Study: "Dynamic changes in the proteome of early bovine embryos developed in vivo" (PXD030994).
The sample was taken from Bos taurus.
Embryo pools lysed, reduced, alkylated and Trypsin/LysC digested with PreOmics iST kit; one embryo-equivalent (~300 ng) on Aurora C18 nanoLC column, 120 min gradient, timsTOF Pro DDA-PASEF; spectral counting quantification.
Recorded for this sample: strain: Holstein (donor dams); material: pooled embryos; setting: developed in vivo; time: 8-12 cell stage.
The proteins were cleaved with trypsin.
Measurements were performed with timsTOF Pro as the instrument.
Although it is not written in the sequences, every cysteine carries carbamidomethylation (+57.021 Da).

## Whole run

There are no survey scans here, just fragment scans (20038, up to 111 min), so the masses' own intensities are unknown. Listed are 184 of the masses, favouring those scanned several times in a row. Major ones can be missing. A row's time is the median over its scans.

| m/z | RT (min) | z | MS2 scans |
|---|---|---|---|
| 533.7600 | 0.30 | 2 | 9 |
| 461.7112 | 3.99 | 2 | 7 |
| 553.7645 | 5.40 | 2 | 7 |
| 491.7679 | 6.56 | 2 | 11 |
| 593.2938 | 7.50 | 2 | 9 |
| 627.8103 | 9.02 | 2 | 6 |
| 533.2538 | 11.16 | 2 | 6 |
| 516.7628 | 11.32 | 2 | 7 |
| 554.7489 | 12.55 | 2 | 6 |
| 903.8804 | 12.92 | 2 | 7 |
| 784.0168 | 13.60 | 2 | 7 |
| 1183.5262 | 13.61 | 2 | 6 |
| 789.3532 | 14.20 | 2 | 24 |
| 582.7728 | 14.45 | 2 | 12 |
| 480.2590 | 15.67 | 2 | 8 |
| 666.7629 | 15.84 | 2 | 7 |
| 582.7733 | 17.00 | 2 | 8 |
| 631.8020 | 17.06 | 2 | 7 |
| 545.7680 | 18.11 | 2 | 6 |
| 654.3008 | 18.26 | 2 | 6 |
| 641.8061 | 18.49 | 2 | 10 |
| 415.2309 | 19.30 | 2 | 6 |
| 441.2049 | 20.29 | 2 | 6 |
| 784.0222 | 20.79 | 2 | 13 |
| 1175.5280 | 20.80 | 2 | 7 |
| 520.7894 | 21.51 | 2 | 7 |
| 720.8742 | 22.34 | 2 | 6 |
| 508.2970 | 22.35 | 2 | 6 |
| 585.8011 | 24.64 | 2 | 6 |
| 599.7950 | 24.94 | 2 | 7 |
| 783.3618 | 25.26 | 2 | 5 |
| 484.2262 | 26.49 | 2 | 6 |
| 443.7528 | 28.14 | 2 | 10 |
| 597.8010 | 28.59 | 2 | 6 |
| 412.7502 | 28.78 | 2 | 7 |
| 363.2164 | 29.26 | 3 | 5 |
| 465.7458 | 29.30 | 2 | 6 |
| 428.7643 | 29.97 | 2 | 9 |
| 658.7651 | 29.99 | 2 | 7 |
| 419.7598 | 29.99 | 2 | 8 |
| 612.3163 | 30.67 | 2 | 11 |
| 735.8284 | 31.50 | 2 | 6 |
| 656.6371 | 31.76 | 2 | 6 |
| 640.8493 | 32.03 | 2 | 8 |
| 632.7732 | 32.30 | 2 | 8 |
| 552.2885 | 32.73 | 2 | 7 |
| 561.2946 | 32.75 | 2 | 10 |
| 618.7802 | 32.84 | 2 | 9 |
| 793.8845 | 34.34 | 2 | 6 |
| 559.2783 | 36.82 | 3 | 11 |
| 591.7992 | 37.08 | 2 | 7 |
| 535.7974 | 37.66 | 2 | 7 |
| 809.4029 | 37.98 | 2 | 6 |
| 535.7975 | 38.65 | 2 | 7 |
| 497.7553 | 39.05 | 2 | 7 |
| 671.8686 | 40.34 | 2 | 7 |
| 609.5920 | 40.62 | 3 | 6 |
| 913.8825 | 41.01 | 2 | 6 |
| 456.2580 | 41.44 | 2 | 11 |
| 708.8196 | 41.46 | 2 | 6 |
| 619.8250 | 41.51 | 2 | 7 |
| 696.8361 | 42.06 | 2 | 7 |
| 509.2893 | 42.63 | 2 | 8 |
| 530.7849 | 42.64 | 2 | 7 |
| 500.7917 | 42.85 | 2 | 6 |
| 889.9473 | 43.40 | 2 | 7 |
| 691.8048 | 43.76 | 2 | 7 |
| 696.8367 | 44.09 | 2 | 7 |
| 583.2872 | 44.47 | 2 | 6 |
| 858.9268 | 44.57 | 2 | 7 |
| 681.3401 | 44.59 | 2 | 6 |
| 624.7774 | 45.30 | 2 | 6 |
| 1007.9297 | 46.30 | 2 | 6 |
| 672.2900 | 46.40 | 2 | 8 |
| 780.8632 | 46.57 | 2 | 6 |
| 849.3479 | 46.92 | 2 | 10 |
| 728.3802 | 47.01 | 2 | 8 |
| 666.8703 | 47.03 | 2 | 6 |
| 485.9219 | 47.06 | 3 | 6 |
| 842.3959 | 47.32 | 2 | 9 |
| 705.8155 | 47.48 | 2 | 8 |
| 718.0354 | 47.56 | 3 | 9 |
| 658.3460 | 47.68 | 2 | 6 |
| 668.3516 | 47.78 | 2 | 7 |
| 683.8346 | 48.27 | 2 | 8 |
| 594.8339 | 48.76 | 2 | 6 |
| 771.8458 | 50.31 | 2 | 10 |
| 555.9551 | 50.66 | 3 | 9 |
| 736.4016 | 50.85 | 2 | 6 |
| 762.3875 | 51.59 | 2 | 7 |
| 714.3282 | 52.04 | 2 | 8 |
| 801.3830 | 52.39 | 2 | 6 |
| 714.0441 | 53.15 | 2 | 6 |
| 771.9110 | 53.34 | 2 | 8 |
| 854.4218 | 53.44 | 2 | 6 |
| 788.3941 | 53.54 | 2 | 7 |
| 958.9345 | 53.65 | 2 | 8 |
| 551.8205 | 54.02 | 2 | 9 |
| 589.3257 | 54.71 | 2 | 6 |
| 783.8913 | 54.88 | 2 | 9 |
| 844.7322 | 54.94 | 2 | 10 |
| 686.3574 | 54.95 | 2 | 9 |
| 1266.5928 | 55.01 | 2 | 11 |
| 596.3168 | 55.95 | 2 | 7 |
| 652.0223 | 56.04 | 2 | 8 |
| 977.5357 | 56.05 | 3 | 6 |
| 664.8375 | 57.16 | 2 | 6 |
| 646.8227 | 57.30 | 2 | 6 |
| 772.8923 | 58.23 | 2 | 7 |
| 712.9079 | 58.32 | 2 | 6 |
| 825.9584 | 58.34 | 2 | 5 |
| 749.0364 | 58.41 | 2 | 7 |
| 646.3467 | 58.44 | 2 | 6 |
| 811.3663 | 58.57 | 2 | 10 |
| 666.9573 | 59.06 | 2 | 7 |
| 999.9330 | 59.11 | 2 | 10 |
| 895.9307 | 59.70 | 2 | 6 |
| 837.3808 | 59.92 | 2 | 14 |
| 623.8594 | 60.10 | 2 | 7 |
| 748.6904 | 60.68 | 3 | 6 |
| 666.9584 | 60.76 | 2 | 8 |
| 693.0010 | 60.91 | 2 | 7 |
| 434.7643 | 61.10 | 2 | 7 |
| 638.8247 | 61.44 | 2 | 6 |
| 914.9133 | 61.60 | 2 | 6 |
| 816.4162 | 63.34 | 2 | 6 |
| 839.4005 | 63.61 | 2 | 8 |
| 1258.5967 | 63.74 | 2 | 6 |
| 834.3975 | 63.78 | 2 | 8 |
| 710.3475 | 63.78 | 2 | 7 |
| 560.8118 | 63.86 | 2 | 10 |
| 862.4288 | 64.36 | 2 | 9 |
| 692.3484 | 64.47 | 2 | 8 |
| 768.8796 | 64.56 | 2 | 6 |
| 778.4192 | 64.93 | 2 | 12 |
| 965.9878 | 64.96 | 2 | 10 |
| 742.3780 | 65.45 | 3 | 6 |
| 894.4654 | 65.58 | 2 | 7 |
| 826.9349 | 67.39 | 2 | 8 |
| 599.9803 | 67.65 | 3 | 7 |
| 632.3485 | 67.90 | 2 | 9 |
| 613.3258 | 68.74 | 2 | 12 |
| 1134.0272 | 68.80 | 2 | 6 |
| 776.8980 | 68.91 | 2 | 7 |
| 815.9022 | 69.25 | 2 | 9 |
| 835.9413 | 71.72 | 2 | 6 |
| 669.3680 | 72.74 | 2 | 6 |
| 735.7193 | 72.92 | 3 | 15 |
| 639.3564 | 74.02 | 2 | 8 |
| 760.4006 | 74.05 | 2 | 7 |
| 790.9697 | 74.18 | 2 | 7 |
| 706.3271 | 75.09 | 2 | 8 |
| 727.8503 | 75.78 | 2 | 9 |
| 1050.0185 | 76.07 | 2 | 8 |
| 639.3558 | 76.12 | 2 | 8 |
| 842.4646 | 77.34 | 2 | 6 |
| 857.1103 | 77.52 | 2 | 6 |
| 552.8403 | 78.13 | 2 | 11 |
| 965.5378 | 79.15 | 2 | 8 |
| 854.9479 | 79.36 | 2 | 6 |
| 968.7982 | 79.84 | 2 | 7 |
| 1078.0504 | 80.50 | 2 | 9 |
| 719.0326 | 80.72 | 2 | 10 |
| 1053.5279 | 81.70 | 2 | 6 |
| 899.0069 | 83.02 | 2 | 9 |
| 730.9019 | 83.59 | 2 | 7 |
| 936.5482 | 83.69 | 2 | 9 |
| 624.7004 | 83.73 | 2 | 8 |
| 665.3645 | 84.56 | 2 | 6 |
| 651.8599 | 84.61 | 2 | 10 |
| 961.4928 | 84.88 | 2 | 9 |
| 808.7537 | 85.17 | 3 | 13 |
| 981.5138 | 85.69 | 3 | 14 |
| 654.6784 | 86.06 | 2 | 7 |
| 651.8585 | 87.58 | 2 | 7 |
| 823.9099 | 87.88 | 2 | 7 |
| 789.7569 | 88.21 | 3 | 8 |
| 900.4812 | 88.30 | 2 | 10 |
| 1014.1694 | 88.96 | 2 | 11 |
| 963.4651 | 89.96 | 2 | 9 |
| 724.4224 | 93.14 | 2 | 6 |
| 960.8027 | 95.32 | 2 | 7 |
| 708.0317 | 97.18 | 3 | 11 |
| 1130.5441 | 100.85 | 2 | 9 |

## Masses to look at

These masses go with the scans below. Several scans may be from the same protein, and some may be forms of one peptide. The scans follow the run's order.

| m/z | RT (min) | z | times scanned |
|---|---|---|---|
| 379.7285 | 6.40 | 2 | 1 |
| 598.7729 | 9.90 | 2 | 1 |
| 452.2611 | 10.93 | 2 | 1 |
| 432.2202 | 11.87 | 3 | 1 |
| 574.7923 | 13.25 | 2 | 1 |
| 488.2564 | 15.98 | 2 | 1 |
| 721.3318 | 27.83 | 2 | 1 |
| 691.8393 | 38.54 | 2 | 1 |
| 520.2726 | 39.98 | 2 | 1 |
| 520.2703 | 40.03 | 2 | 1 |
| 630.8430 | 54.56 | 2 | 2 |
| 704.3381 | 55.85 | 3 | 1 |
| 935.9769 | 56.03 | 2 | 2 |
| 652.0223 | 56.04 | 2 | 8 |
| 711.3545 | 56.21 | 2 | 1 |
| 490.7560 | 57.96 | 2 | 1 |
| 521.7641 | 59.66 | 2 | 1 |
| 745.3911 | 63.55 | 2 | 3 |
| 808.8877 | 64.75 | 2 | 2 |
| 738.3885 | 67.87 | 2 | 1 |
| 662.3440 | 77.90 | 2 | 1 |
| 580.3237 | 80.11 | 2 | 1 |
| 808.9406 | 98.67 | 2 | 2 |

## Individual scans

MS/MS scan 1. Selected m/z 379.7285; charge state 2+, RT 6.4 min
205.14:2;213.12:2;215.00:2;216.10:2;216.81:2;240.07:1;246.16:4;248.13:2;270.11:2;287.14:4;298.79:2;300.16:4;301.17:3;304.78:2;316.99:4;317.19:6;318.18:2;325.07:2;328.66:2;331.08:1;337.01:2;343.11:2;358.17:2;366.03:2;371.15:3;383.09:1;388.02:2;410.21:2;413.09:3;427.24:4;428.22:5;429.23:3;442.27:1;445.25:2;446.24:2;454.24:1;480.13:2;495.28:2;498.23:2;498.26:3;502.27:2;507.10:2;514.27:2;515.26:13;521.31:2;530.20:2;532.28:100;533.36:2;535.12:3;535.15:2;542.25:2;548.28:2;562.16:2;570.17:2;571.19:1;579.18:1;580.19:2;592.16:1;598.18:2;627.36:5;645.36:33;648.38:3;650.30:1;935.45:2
Best match: LLSQAAR
Confidence: 99%
Lower-ranked matches: none close
From: Retinoic acid receptor responder (Tazarotene induced) 1 (RARRES1, Q0P5D6)
Marked peaks: y2 at 246.16 | y3 at 317.19 | internal SQAA at 358.17 | y4-H2O at 427.24 | y4-NH3 at 428.22 | b4 at 442.27 | y4 at 445.25 | y5-H2O at 514.27 | y5-NH3 at 515.26 | y5 at 532.28 | y6-H2O at 627.36 | y6 at 645.36

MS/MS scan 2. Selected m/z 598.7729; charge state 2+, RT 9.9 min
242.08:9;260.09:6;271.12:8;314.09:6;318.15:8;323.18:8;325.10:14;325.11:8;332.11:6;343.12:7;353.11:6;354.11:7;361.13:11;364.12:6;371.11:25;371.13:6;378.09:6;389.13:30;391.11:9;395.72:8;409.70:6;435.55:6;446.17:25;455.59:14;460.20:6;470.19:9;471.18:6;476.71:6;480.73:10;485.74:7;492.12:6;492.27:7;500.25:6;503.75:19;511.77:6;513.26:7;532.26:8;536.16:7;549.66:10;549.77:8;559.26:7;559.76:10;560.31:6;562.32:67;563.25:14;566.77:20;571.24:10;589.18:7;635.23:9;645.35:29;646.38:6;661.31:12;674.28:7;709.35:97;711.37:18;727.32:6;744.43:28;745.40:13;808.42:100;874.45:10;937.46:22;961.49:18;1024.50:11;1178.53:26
Best match: GDSEVM(+15.99)ASSAVK
Confidence: 90%
Lower-ranked matches: none close
From: NAD(P)H-hydrate epimerase (NAXE, Q6QRN6)
Marked peaks: b3-H2O at 242.08 | b3 at 260.09 | internal VM(+15.99)A at 318.15 | a4 at 361.13 | b4-H2O at 371.11 | b4 at 389.13 | b5-H2O at 470.19 | y10-H2O++ at 503.75 | y6 at 562.32 | prec-CH4SO++ at 566.77 | b6-CH4SO at 571.24 | b6 at 635.23 | y7-CH4SO at 645.35 | y7 at 709.35 | y8 at 808.42 | y9 at 937.46 | y10 at 1024.50

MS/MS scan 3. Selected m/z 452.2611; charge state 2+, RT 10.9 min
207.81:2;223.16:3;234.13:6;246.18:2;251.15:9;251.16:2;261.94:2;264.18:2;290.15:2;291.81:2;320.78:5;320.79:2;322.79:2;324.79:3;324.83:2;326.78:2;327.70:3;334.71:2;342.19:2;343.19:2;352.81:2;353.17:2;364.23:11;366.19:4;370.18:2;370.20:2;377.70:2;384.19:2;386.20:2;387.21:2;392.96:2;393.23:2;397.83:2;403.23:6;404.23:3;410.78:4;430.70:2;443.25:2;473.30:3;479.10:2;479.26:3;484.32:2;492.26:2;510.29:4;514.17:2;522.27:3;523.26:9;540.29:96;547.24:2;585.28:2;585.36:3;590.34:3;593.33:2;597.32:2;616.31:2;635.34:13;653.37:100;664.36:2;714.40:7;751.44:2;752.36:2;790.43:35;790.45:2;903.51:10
Best match: IHIHIDR
Confidence: 99%
Lower-ranked matches: none close
From: 1-acylglycerol-3-phosphate O-acyltransferase 5 (AGPAT5, A0A3S5ZPU2)
Marked peaks: a2 at 223.16 | b2 at 251.15 | y2 at 290.15 | b3 at 364.23 | y3-NH3 at 386.20 | y6-NH3++ at 387.21 | y3 at 403.23 | prec-H2O++ at 443.25 | internal IHID at 479.26 | y4-H2O at 522.27 | y4-NH3 at 523.26 | y4 at 540.29 | y5 at 653.37 | y6 at 790.43 | prec at 903.51

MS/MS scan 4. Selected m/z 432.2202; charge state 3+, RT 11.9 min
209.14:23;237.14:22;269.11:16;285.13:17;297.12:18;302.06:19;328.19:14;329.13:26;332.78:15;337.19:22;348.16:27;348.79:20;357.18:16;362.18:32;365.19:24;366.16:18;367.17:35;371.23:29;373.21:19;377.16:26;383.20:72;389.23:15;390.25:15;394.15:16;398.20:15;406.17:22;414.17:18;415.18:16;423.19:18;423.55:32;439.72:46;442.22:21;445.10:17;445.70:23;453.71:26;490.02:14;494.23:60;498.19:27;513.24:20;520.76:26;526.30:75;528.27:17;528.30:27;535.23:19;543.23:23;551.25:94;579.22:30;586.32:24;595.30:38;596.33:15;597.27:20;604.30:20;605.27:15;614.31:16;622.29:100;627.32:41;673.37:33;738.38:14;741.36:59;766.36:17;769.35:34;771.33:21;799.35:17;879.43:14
Best match: HVEQGAFHELK
Confidence: 99%
Lower-ranked matches: none close
From: Integrin beta (ITGB4, E1B864)
Marked peaks: a2 at 209.14 | b2 at 237.14 | y5++ at 337.19 | b3-H2O at 348.16 | y3-H2O at 371.23 | y3 at 389.23 | b8++ at 453.71 | b4 at 494.23 | y9-H2O++ at 520.76 | y4 at 526.30 | b5 at 551.25 | b6-NH3 at 605.27 | b6 at 622.29 | y5 at 673.37 | a7 at 741.36 | b7 at 769.35

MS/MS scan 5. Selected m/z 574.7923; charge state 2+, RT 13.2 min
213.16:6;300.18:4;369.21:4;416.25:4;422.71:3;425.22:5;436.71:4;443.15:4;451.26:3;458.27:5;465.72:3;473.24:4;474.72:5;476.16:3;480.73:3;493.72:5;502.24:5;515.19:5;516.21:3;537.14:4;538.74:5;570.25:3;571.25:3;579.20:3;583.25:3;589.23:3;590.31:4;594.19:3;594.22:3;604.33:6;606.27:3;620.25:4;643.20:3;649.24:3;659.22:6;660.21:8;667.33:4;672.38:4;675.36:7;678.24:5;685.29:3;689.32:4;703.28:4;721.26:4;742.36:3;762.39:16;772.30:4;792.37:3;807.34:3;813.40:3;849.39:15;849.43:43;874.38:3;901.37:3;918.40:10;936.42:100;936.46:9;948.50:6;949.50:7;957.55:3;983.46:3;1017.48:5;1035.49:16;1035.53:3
Best match: IVSGSDDNTLK
Confidence: 99%
Lower-ranked matches: none close
From: F-box/WD repeat-containing protein 7 (FBXW7, F1MNN4)
Marked peaks: b2 at 213.16 | y5 at 590.31 | y7 at 792.37 | y8 at 849.39 | y9-H2O at 918.40 | y9 at 936.42 | y10-H2O at 1017.48 | y10 at 1035.49

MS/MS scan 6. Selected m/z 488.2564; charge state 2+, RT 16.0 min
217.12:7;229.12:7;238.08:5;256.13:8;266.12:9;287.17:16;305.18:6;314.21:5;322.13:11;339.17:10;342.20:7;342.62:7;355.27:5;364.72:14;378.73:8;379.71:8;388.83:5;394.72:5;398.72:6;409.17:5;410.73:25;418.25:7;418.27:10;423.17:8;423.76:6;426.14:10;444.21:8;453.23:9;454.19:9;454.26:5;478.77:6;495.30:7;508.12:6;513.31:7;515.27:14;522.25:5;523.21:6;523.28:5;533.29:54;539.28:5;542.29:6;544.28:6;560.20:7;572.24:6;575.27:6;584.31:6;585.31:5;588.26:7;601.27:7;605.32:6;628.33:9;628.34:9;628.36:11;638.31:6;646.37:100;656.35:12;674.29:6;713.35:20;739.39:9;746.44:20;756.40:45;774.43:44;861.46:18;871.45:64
Best match: NSQLDLASK
Confidence: 99%
Lower-ranked matches: none close
From: Acylglycerol kinase, mitochondrial (AGK, A6QR07)
Marked peaks: y2-NH3 at 217.12 | y3-H2O at 287.17 | y3 at 305.18 | internal LDL at 342.20 | y4 at 418.27 | internal SQLD at 444.21 | y5-H2O at 515.27 | y5 at 533.29 | y6-H2O at 628.36 | y6 at 646.37 | y7 at 774.43 | y8 at 861.46

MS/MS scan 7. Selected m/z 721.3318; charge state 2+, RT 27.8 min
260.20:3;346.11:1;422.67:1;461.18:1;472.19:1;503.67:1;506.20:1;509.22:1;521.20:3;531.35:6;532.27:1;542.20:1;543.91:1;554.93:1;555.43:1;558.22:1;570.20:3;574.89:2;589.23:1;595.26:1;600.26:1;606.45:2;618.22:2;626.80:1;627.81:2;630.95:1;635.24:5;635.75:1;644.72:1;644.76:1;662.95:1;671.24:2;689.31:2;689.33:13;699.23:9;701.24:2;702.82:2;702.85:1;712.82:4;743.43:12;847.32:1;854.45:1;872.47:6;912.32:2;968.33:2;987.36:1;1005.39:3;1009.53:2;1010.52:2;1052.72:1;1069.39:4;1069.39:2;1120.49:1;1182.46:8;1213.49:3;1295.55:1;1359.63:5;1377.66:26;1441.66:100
Best match: (+42.01)-M(+15.99)ENHEPDGTIIK
Confidence: 99%
Lower-ranked matches: none close
From: Transmembrane protein 126A (TMEM126A, Q32L86)
Marked peaks: y2 at 260.20 | b4-CH4SO at 506.20 | y5 at 531.35 | b4 at 570.20 | y11++ at 626.80 | b5-CH4SO at 635.24 | prec-CH4SO++ at 689.33 | b5 at 699.23 | prec-NH3++ at 712.82 | y7 at 743.43 | b7-CH4SO at 847.32 | y8-H2O at 854.45 | y8 at 872.47 | b8 at 968.33 | b9-CH4SO at 1005.39 | y9 at 1009.53 | b9 at 1069.39 | b10 at 1182.46 | b11 at 1295.55 | prec at 1441.66

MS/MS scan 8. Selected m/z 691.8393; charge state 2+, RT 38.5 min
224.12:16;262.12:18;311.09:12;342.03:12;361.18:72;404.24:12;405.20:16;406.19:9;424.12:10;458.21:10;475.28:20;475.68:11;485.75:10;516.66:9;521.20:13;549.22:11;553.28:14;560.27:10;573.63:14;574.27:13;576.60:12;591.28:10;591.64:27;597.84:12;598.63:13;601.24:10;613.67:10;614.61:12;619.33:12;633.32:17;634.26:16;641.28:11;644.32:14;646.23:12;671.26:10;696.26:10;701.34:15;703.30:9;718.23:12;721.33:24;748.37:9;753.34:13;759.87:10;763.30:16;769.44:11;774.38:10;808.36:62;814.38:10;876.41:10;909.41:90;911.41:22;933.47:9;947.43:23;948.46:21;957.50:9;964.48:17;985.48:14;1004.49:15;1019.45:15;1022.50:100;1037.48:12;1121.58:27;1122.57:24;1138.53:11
Best match: NFVITSSDDGTVK
Confidence: 90%
Lower-ranked matches: none close
From: F-box/WD repeat-containing protein 7 (FBXW7, F1MNN4)
Marked peaks: b2 at 262.12 | b3 at 361.18 | y7 at 721.33 | y8 at 808.36 | y9 at 909.41 | y10-H2O at 1004.49 | y10 at 1022.50 | y11 at 1121.58

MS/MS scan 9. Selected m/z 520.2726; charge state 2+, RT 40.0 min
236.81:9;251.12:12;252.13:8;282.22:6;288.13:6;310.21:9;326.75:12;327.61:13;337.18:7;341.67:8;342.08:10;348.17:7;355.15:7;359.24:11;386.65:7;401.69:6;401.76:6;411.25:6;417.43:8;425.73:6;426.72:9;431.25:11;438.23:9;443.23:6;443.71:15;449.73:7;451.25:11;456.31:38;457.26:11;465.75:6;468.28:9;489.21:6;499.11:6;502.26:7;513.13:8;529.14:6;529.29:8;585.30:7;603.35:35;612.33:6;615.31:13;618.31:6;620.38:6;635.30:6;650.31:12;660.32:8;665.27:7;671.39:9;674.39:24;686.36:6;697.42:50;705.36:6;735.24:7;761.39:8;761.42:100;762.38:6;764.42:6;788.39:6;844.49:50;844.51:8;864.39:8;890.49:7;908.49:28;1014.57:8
Best match: MFSAM(+15.99)PVIK
Confidence: 90%
Lower-ranked matches: none close
From: Growth arrest-specific protein 6 (GAS6, A0AAA9SCN2)
Marked peaks: a2 at 251.12 | y4 at 456.31 | y5 at 603.35 | y6 at 674.39 | y7-CH4SO at 697.42 | y7 at 761.42 | y8-CH4SO at 844.49 | y8 at 908.49

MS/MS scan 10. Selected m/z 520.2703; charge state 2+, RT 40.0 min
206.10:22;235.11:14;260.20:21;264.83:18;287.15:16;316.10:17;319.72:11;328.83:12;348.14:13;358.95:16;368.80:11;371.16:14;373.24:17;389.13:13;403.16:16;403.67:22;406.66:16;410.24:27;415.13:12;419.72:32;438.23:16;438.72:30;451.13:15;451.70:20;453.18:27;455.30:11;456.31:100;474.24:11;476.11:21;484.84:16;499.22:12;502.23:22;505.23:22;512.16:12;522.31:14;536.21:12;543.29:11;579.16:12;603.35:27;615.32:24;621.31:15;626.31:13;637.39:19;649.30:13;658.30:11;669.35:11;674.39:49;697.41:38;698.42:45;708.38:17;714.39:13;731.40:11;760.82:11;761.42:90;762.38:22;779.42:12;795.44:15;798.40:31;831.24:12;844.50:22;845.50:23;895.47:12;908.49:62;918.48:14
The same precursor as scan 9 and at about the same time. The peaks in common include that scan's y4, y5, y6, y7 and y8.
Best match: MFSAM(+15.99)PVIK
Confidence: 99%
Lower-ranked matches: none close
From: Growth arrest-specific protein 6 (GAS6, A0AAA9SCN2)
Marked peaks: y2 at 260.20 | internal SAM(+15.99)P at 403.16 | internal FSAM(+15.99) at 453.18 | y4 at 456.31 | y5 at 603.35 | y6 at 674.39 | y7 at 761.42 | y8 at 908.49

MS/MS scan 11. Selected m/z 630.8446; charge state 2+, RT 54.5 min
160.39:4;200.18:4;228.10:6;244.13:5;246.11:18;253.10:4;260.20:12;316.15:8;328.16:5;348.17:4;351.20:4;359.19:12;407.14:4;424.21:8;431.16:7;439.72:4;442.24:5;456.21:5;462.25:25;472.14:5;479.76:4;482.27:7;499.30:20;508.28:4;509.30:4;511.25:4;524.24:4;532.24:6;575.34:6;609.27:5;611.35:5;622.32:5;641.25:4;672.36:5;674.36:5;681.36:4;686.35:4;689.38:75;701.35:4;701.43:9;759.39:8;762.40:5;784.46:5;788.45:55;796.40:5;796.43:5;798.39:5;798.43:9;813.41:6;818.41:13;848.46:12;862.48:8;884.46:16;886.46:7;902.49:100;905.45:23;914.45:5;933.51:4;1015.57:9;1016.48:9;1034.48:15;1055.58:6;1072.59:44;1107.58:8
Best match: STGINVNISDLK
Confidence: 99%
Lower-ranked matches: none close
From: SMG8 nonsense mediated mRNA decay factor (SMG8, F1N2J0)
Marked peaks: b3-H2O at 228.10 | b3 at 246.11 | y2 at 260.20 | b4 at 359.19 | b5-NH3 at 456.21 | y4 at 462.25 | y9++ at 508.28 | y5 at 575.34 | prec-NH3++ at 622.32 | y6-NH3 at 672.36 | b7 at 686.35 | y6 at 689.38 | y7 at 788.45 | b9 at 886.46 | y8 at 902.49 | y9 at 1015.57 | y10-NH3 at 1055.58 | y10 at 1072.59

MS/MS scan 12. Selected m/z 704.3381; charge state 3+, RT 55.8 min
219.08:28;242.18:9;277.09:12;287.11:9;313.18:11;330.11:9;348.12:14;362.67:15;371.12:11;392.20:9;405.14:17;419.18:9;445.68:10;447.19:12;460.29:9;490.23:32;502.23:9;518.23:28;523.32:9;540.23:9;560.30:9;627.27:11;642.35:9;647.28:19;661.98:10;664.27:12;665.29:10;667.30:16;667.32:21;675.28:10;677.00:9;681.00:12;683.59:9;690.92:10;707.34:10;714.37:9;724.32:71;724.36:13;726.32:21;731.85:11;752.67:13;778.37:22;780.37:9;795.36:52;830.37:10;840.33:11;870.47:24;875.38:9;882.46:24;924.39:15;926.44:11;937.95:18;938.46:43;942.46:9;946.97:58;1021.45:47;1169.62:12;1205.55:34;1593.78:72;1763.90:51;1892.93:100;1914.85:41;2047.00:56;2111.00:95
Best match: AM(+15.99)EGIFIKPSPEAPGGHDEL
Confidence: 99%
Lower-ranked matches: none close
From: Stromal cell-derived factor 2-like protein 1 (SDF2L1, Q3T083)
Marked peaks: b2 at 219.08 | internal IK at 242.18 | internal M(+15.99)E at 277.09 | b3-H2O at 330.11 | b3 at 348.12 | y7++ at 362.67 | b4 at 405.14 | internal M(+15.99)EGI at 447.19 | a5 at 490.23 | y10-H2O++ at 502.23 | b5 at 518.23 | y6 at 627.27 | b6-H2O at 647.28 | b6 at 665.29 | y13++ at 667.32 | y7 at 724.32 | b7 at 778.37 | y8 at 795.36 | y17++ at 882.46 | y9 at 924.39 | y18-H2O++ at 937.95 | y18-NH3++ at 938.46 | y18++ at 946.97 | y10 at 1021.45 | b11-H2O at 1169.62 | y12 at 1205.55 | y15 at 1593.78 | y17 at 1763.90 | y18 at 1892.93 | prec at 2111.00

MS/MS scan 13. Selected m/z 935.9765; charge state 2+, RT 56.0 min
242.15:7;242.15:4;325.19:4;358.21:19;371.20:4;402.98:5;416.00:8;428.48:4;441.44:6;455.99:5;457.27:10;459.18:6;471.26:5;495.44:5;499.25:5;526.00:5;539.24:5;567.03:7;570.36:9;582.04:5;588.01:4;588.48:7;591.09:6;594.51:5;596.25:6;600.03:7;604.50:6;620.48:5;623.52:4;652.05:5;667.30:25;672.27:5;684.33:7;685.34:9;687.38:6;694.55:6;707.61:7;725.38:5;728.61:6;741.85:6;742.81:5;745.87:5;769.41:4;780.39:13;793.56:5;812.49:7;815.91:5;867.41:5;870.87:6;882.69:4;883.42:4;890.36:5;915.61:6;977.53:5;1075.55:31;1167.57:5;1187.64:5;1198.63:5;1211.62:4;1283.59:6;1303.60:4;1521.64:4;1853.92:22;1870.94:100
Best match: LQEQNAIDM(+15.99)EIIVNPK
Confidence: 99%
Lower-ranked matches: none close
From: UTP--glucose-1-phosphate uridylyltransferase (UGP2, Q07130)
Marked peaks: b2 at 242.15 | y3 at 358.21 | b3 at 371.20 | y4 at 457.27 | y8-H2O++ at 471.26 | b4 at 499.25 | y5 at 570.36 | b6-NH3 at 667.30 | b6 at 684.33 | b7-NH3 at 780.39 | y7 at 812.49 | y10 at 1187.64 | b11-H2O at 1283.59

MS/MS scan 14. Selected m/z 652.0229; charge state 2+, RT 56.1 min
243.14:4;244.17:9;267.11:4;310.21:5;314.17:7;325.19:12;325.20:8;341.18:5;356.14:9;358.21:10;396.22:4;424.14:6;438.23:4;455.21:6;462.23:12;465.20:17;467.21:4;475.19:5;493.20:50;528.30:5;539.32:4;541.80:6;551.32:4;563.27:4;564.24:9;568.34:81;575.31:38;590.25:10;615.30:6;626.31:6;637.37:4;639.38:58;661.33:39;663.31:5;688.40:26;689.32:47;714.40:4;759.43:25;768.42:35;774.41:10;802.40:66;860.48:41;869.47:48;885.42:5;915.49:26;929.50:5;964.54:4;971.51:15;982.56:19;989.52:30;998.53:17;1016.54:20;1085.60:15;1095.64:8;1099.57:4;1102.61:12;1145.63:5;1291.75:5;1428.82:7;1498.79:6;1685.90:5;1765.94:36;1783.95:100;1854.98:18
Best match: no peptide assigned
Some peaks fit a peptide that may have been co-isolated: VAPEEHPVLLTEAPLNPK, 3+, precursor 652.02. Ions: y2 at 244.17 | y3 at 358.21 | y6 at 639.38 | b6 at 663.31 | y7 at 768.42 | y9 at 982.56 | b10 at 1085.60 | y10 at 1095.64 | y13 at 1428.82 | y16 at 1783.95

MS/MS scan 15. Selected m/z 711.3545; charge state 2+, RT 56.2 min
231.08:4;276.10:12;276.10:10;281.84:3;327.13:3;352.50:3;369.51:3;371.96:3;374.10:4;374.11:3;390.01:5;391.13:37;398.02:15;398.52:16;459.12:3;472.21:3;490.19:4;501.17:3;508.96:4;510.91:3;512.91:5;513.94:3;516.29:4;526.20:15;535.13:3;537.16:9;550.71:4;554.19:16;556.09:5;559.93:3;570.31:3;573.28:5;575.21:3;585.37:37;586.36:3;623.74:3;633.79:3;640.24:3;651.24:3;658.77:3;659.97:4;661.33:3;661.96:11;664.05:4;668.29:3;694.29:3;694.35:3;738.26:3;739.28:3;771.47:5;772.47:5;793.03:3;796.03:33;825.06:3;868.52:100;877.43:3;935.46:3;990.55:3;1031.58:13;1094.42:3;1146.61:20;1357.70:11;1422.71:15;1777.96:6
Best match: M(+15.99)QDYPSVPTLVR
Confidence: 99%
Lower-ranked matches: none close
From: Integrin beta (ITGB4, E1B864)
Marked peaks: b2 at 276.10 | b3-CH4SO at 327.13 | b3-NH3 at 374.10 | b3 at 391.13 | b4-CH4SO at 490.19 | y9++ at 516.29 | a4 at 526.20 | b4-NH3 at 537.16 | b4 at 554.19 | y5 at 585.37 | b5 at 651.24 | y7 at 771.47 | y8 at 868.52 | y9 at 1031.58 | y10 at 1146.61

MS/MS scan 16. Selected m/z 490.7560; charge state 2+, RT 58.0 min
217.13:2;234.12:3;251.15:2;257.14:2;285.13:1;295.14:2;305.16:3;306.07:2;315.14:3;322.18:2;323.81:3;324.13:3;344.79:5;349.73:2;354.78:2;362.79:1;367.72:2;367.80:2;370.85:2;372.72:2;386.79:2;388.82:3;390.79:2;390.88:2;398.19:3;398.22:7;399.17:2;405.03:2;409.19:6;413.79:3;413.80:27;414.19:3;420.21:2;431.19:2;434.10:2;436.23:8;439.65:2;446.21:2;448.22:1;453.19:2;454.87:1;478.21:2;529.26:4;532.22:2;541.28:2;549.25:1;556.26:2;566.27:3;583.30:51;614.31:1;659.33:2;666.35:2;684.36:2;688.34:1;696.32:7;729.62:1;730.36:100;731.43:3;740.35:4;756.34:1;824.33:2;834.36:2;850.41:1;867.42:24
Best match: LHFFNFR
Confidence: 98%
Lower-ranked matches: none close
From: Retinoic acid receptor responder (Tazarotene induced) 1 (RARRES1, Q0P5D6)
Marked peaks: b2 at 251.15 | internal FF at 295.14 | y2-NH3 at 305.16 | y2 at 322.18 | b3 at 398.22 | internal FFN at 409.19 | y3 at 436.23 | y4-NH3 at 566.27 | y4 at 583.30 | b5 at 659.33 | y5 at 730.36 | y6 at 867.42

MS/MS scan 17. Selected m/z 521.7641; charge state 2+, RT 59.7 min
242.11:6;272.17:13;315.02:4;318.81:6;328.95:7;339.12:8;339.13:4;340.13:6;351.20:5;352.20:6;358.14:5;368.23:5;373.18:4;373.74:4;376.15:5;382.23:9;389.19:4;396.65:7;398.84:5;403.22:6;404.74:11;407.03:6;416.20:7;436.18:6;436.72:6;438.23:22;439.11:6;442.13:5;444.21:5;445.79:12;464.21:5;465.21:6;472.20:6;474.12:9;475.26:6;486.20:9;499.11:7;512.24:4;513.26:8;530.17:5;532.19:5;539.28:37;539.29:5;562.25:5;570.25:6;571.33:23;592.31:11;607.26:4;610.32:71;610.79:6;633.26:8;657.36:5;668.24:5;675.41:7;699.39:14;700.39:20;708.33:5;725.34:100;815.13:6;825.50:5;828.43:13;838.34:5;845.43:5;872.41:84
Best match: GLFDATSFGK
Confidence: 99%
Lower-ranked matches: none close
From: ADP/ATP translocase 4 (SLC25A31, Q2YDD9)
Marked peaks: y3 at 351.20 | y4 at 438.23 | y5 at 539.28 | y6-H2O at 592.31 | y6 at 610.32 | y7 at 725.34 | y8 at 872.41

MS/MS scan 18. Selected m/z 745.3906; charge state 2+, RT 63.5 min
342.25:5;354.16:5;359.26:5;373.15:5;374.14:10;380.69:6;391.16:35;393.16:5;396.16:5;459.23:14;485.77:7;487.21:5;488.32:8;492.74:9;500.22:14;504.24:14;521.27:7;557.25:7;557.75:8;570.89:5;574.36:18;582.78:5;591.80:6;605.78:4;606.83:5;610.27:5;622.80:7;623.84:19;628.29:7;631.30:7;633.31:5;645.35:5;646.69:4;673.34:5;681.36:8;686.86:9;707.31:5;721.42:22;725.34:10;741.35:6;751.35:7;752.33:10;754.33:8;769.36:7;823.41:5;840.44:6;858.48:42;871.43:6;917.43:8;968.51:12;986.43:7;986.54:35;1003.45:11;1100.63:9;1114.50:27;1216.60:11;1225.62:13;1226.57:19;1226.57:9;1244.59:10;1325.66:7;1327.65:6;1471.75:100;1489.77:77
Best match: QDFIQHFSQIVK
Confidence: 99%
Lower-ranked matches: none close
From: Farnesyl pyrophosphate synthase (FDPS, Q8WMY2)
Marked peaks: y3 at 359.26 | b3-H2O at 373.15 | b3-NH3 at 374.14 | b3 at 391.16 | b4-NH3 at 487.21 | internal QHFS at 500.22 | b4 at 504.24 | b9-H2O++ at 557.25 | b9-NH3++ at 557.75 | y5 at 574.36 | b10++ at 622.80 | y10++ at 623.84 | y11++ at 681.36 | y6 at 721.42 | b6-H2O at 751.35 | b6-NH3 at 752.33 | b6 at 769.36 | y7 at 858.48 | y8-H2O at 968.51 | b8-NH3 at 986.43 | y8 at 986.54 | b8 at 1003.45 | b9-NH3 at 1114.50 | a10 at 1216.60 | b10-H2O at 1226.57 | b10 at 1244.59 | b11-H2O at 1325.66 | prec at 1489.77

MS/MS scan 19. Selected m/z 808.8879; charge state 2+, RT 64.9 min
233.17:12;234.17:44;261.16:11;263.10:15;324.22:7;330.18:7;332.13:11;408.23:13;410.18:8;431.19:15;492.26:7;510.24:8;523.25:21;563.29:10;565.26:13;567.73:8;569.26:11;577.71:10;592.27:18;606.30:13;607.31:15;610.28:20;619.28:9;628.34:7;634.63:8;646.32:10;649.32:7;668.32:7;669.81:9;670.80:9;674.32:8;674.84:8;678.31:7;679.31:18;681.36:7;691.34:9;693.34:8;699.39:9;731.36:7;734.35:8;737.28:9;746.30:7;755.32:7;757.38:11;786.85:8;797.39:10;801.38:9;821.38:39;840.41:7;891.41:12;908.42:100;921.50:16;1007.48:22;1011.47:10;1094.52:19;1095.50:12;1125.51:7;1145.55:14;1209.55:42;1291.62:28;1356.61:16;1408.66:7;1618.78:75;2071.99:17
Best match: FLFDSVSSQNM(+15.99)GLR
Confidence: 99%
Lower-ranked matches: none close
From: Importin 5 (IPO5, A0ABI0P597)
Marked peaks: b2 at 261.16 | internal FD at 263.10 | b3 at 408.23 | y4 at 492.26 | b4 at 523.25 | b5-H2O at 592.27 | y5 at 606.30 | b5 at 610.28 | b6-H2O at 691.34 | y6 at 734.35 | y7 at 821.38 | y8 at 908.42 | y9 at 1007.48 | b9 at 1011.47 | y10 at 1094.52 | b10 at 1125.51 | y11-CH4SO at 1145.55 | y11 at 1209.55 | y12 at 1356.61

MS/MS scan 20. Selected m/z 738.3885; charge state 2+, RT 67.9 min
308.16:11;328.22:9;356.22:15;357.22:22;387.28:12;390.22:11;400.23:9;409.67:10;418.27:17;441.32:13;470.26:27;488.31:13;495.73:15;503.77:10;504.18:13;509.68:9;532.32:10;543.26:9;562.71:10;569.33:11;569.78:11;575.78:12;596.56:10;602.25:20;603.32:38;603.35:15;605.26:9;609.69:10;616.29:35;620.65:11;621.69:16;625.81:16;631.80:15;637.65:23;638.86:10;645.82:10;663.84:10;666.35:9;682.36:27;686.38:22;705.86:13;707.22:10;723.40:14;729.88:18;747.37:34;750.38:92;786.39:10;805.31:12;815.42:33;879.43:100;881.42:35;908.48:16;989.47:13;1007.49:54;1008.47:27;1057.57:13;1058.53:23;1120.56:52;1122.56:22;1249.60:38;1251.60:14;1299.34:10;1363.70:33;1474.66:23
Best match: LLELQEM(+15.99)DSLLR
Confidence: 99%
Lower-ranked matches: none close
From: Integrin beta (ITGB4, E1B864)
Marked peaks: a3 at 328.22 | b3 at 356.22 | y4 at 488.31 | y8-NH3++ at 495.73 | y5 at 603.35 | y10-H2O++ at 616.29 | prec-NH3++ at 729.88 | y6 at 750.38 | y7-CH4SO at 815.42 | y7 at 879.43 | y8-H2O at 989.47 | y8 at 1007.49 | y9 at 1120.56 | y10 at 1249.60

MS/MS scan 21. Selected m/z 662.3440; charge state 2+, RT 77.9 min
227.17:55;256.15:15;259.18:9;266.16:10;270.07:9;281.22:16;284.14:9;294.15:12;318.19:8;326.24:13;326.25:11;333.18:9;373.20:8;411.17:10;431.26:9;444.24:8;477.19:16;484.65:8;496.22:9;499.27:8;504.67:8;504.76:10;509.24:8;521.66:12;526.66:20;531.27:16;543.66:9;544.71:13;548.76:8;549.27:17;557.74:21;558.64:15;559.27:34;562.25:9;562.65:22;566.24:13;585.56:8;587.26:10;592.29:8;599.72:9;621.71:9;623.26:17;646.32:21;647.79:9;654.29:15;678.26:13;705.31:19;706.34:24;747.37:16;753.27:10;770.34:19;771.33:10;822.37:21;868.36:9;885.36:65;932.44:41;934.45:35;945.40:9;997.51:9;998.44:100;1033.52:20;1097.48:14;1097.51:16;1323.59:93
Best match: LLVLDFDVDM(+15.99)K
Confidence: 99%
Lower-ranked matches: none close
From: F-box/WD repeat-containing protein 7 (FBXW7, F1MNN4)
Marked peaks: b2 at 227.17 | y2 at 294.15 | b3 at 326.25 | y9++ at 549.27 | y5-CH4SO at 559.27 | y5 at 623.26 | y6-CH4SO at 706.34 | y6 at 770.34 | y7 at 885.36 | y8-CH4SO at 934.45 | y8 at 998.44 | y9-CH4SO at 1033.52 | y9 at 1097.51

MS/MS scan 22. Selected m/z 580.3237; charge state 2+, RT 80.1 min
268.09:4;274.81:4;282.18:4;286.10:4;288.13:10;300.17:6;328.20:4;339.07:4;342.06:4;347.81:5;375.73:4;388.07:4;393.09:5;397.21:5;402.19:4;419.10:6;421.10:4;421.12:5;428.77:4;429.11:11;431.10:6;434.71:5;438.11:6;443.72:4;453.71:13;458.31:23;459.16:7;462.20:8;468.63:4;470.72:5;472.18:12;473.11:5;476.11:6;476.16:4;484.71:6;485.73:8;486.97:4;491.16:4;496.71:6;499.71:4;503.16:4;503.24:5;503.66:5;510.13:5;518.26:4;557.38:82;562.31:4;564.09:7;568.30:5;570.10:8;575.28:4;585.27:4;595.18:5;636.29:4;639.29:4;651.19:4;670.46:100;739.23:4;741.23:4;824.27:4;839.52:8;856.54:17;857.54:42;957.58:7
Best match: DSTWIVLGLR
Confidence: 99%
Lower-ranked matches: none close
From: Growth arrest-specific protein 6 (GAS6, A0AAA9SCN2)
Marked peaks: b3-H2O at 286.10 | internal TW at 288.13 | internal WI at 300.17 | y3-NH3 at 328.20 | y7++ at 428.77 | y4 at 458.31 | b4-H2O at 472.18 | y5 at 557.38 | b5-H2O at 585.27 | y6 at 670.46 | y7-NH3 at 839.52 | y7 at 856.54 | y8 at 957.58

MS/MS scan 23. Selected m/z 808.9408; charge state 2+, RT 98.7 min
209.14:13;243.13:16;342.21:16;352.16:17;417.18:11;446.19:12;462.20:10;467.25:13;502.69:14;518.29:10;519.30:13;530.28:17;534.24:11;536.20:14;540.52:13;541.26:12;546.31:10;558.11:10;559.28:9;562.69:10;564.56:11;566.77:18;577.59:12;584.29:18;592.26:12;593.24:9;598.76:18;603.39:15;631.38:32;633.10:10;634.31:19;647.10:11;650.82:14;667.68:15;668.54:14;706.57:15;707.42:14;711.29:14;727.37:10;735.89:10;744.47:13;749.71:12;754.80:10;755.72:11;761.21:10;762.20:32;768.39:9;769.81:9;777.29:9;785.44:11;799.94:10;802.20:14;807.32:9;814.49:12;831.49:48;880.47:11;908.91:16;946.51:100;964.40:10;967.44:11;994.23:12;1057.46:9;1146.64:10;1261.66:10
Best match: ELLDSIDSLLTELR
Confidence: 99%
Lower-ranked matches: none close
From: Nucleotide exchange factor SIL1 (SIL1, Q32KV6)
Marked peaks: b2 at 243.13 | internal LLD at 342.21 | y4 at 518.29 | y5 at 631.38 | y6 at 744.47 | prec-H2O++ at 799.94 | y7 at 831.49 | y8 at 946.51 | y10 at 1146.64 | y11 at 1261.66

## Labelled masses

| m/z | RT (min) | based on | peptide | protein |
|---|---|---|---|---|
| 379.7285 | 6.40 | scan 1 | LLSQAAR | RARRES1 |
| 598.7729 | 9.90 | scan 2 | GDSEVM(+15.99)ASSAVK | NAXE |
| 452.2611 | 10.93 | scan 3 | IHIHIDR | AGPAT5 |
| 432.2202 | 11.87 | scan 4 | HVEQGAFHELK | ITGB4 |
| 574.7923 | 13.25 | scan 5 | IVSGSDDNTLK | FBXW7 |
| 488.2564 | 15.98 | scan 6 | NSQLDLASK | AGK |
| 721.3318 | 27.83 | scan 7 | (+42.01)-M(+15.99)ENHEPDGTIIK | TMEM126A |
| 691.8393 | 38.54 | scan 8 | NFVITSSDDGTVK | FBXW7 |
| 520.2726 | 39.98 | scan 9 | MFSAM(+15.99)PVIK | GAS6 |
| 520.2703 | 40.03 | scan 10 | MFSAM(+15.99)PVIK | GAS6 |
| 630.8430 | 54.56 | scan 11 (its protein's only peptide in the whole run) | STGINVNISDLK | SMG8 (rests on one peptide) |
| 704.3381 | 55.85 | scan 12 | AM(+15.99)EGIFIKPSPEAPGGHDEL | SDF2L1 |
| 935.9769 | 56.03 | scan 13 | LQEQNAIDM(+15.99)EIIVNPK | UGP2 |
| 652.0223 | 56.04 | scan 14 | unknown | - |
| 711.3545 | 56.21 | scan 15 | M(+15.99)QDYPSVPTLVR | ITGB4 |
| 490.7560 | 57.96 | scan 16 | LHFFNFR | RARRES1 |
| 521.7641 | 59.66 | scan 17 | GLFDATSFGK | SLC25A31 |
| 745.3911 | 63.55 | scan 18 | QDFIQHFSQIVK | FDPS |
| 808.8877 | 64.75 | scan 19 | FLFDSVSSQNM(+15.99)GLR | IPO5 |
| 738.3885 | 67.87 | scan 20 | LLELQEM(+15.99)DSLLR | ITGB4 |
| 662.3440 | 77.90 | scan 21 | LLVLDFDVDM(+15.99)K | FBXW7 |
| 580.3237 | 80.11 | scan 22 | DSTWIVLGLR | GAS6 |
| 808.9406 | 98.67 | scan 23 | ELLDSIDSLLTELR | SIL1 |

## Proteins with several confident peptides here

- Scans 1 and 16: 2 peptides of Retinoic acid receptor responder (Tazarotene induced) 1 (RARRES1, Q0P5D6). These scans cover residues 57-63 and 66-72 of its 289 residues.
- Scans 4, 15 and 20: 3 peptides of Integrin beta (ITGB4, E1B864). These scans cover residues 301-312, 906-916 and 1062-1073 of its 1814 residues.
- Scans 5, 8 and 21: 3 peptides of F-box/WD repeat-containing protein 7 (FBXW7, F1MNN4). These scans cover residues 393-403, 634-646 and 696-706 of its 706 residues.
- Scans 9, 10 and 22: 2 peptides of Growth arrest-specific protein 6 (GAS6, A0AAA9SCN2). These scans cover residues 295-303 and 337-346 of its 671 residues.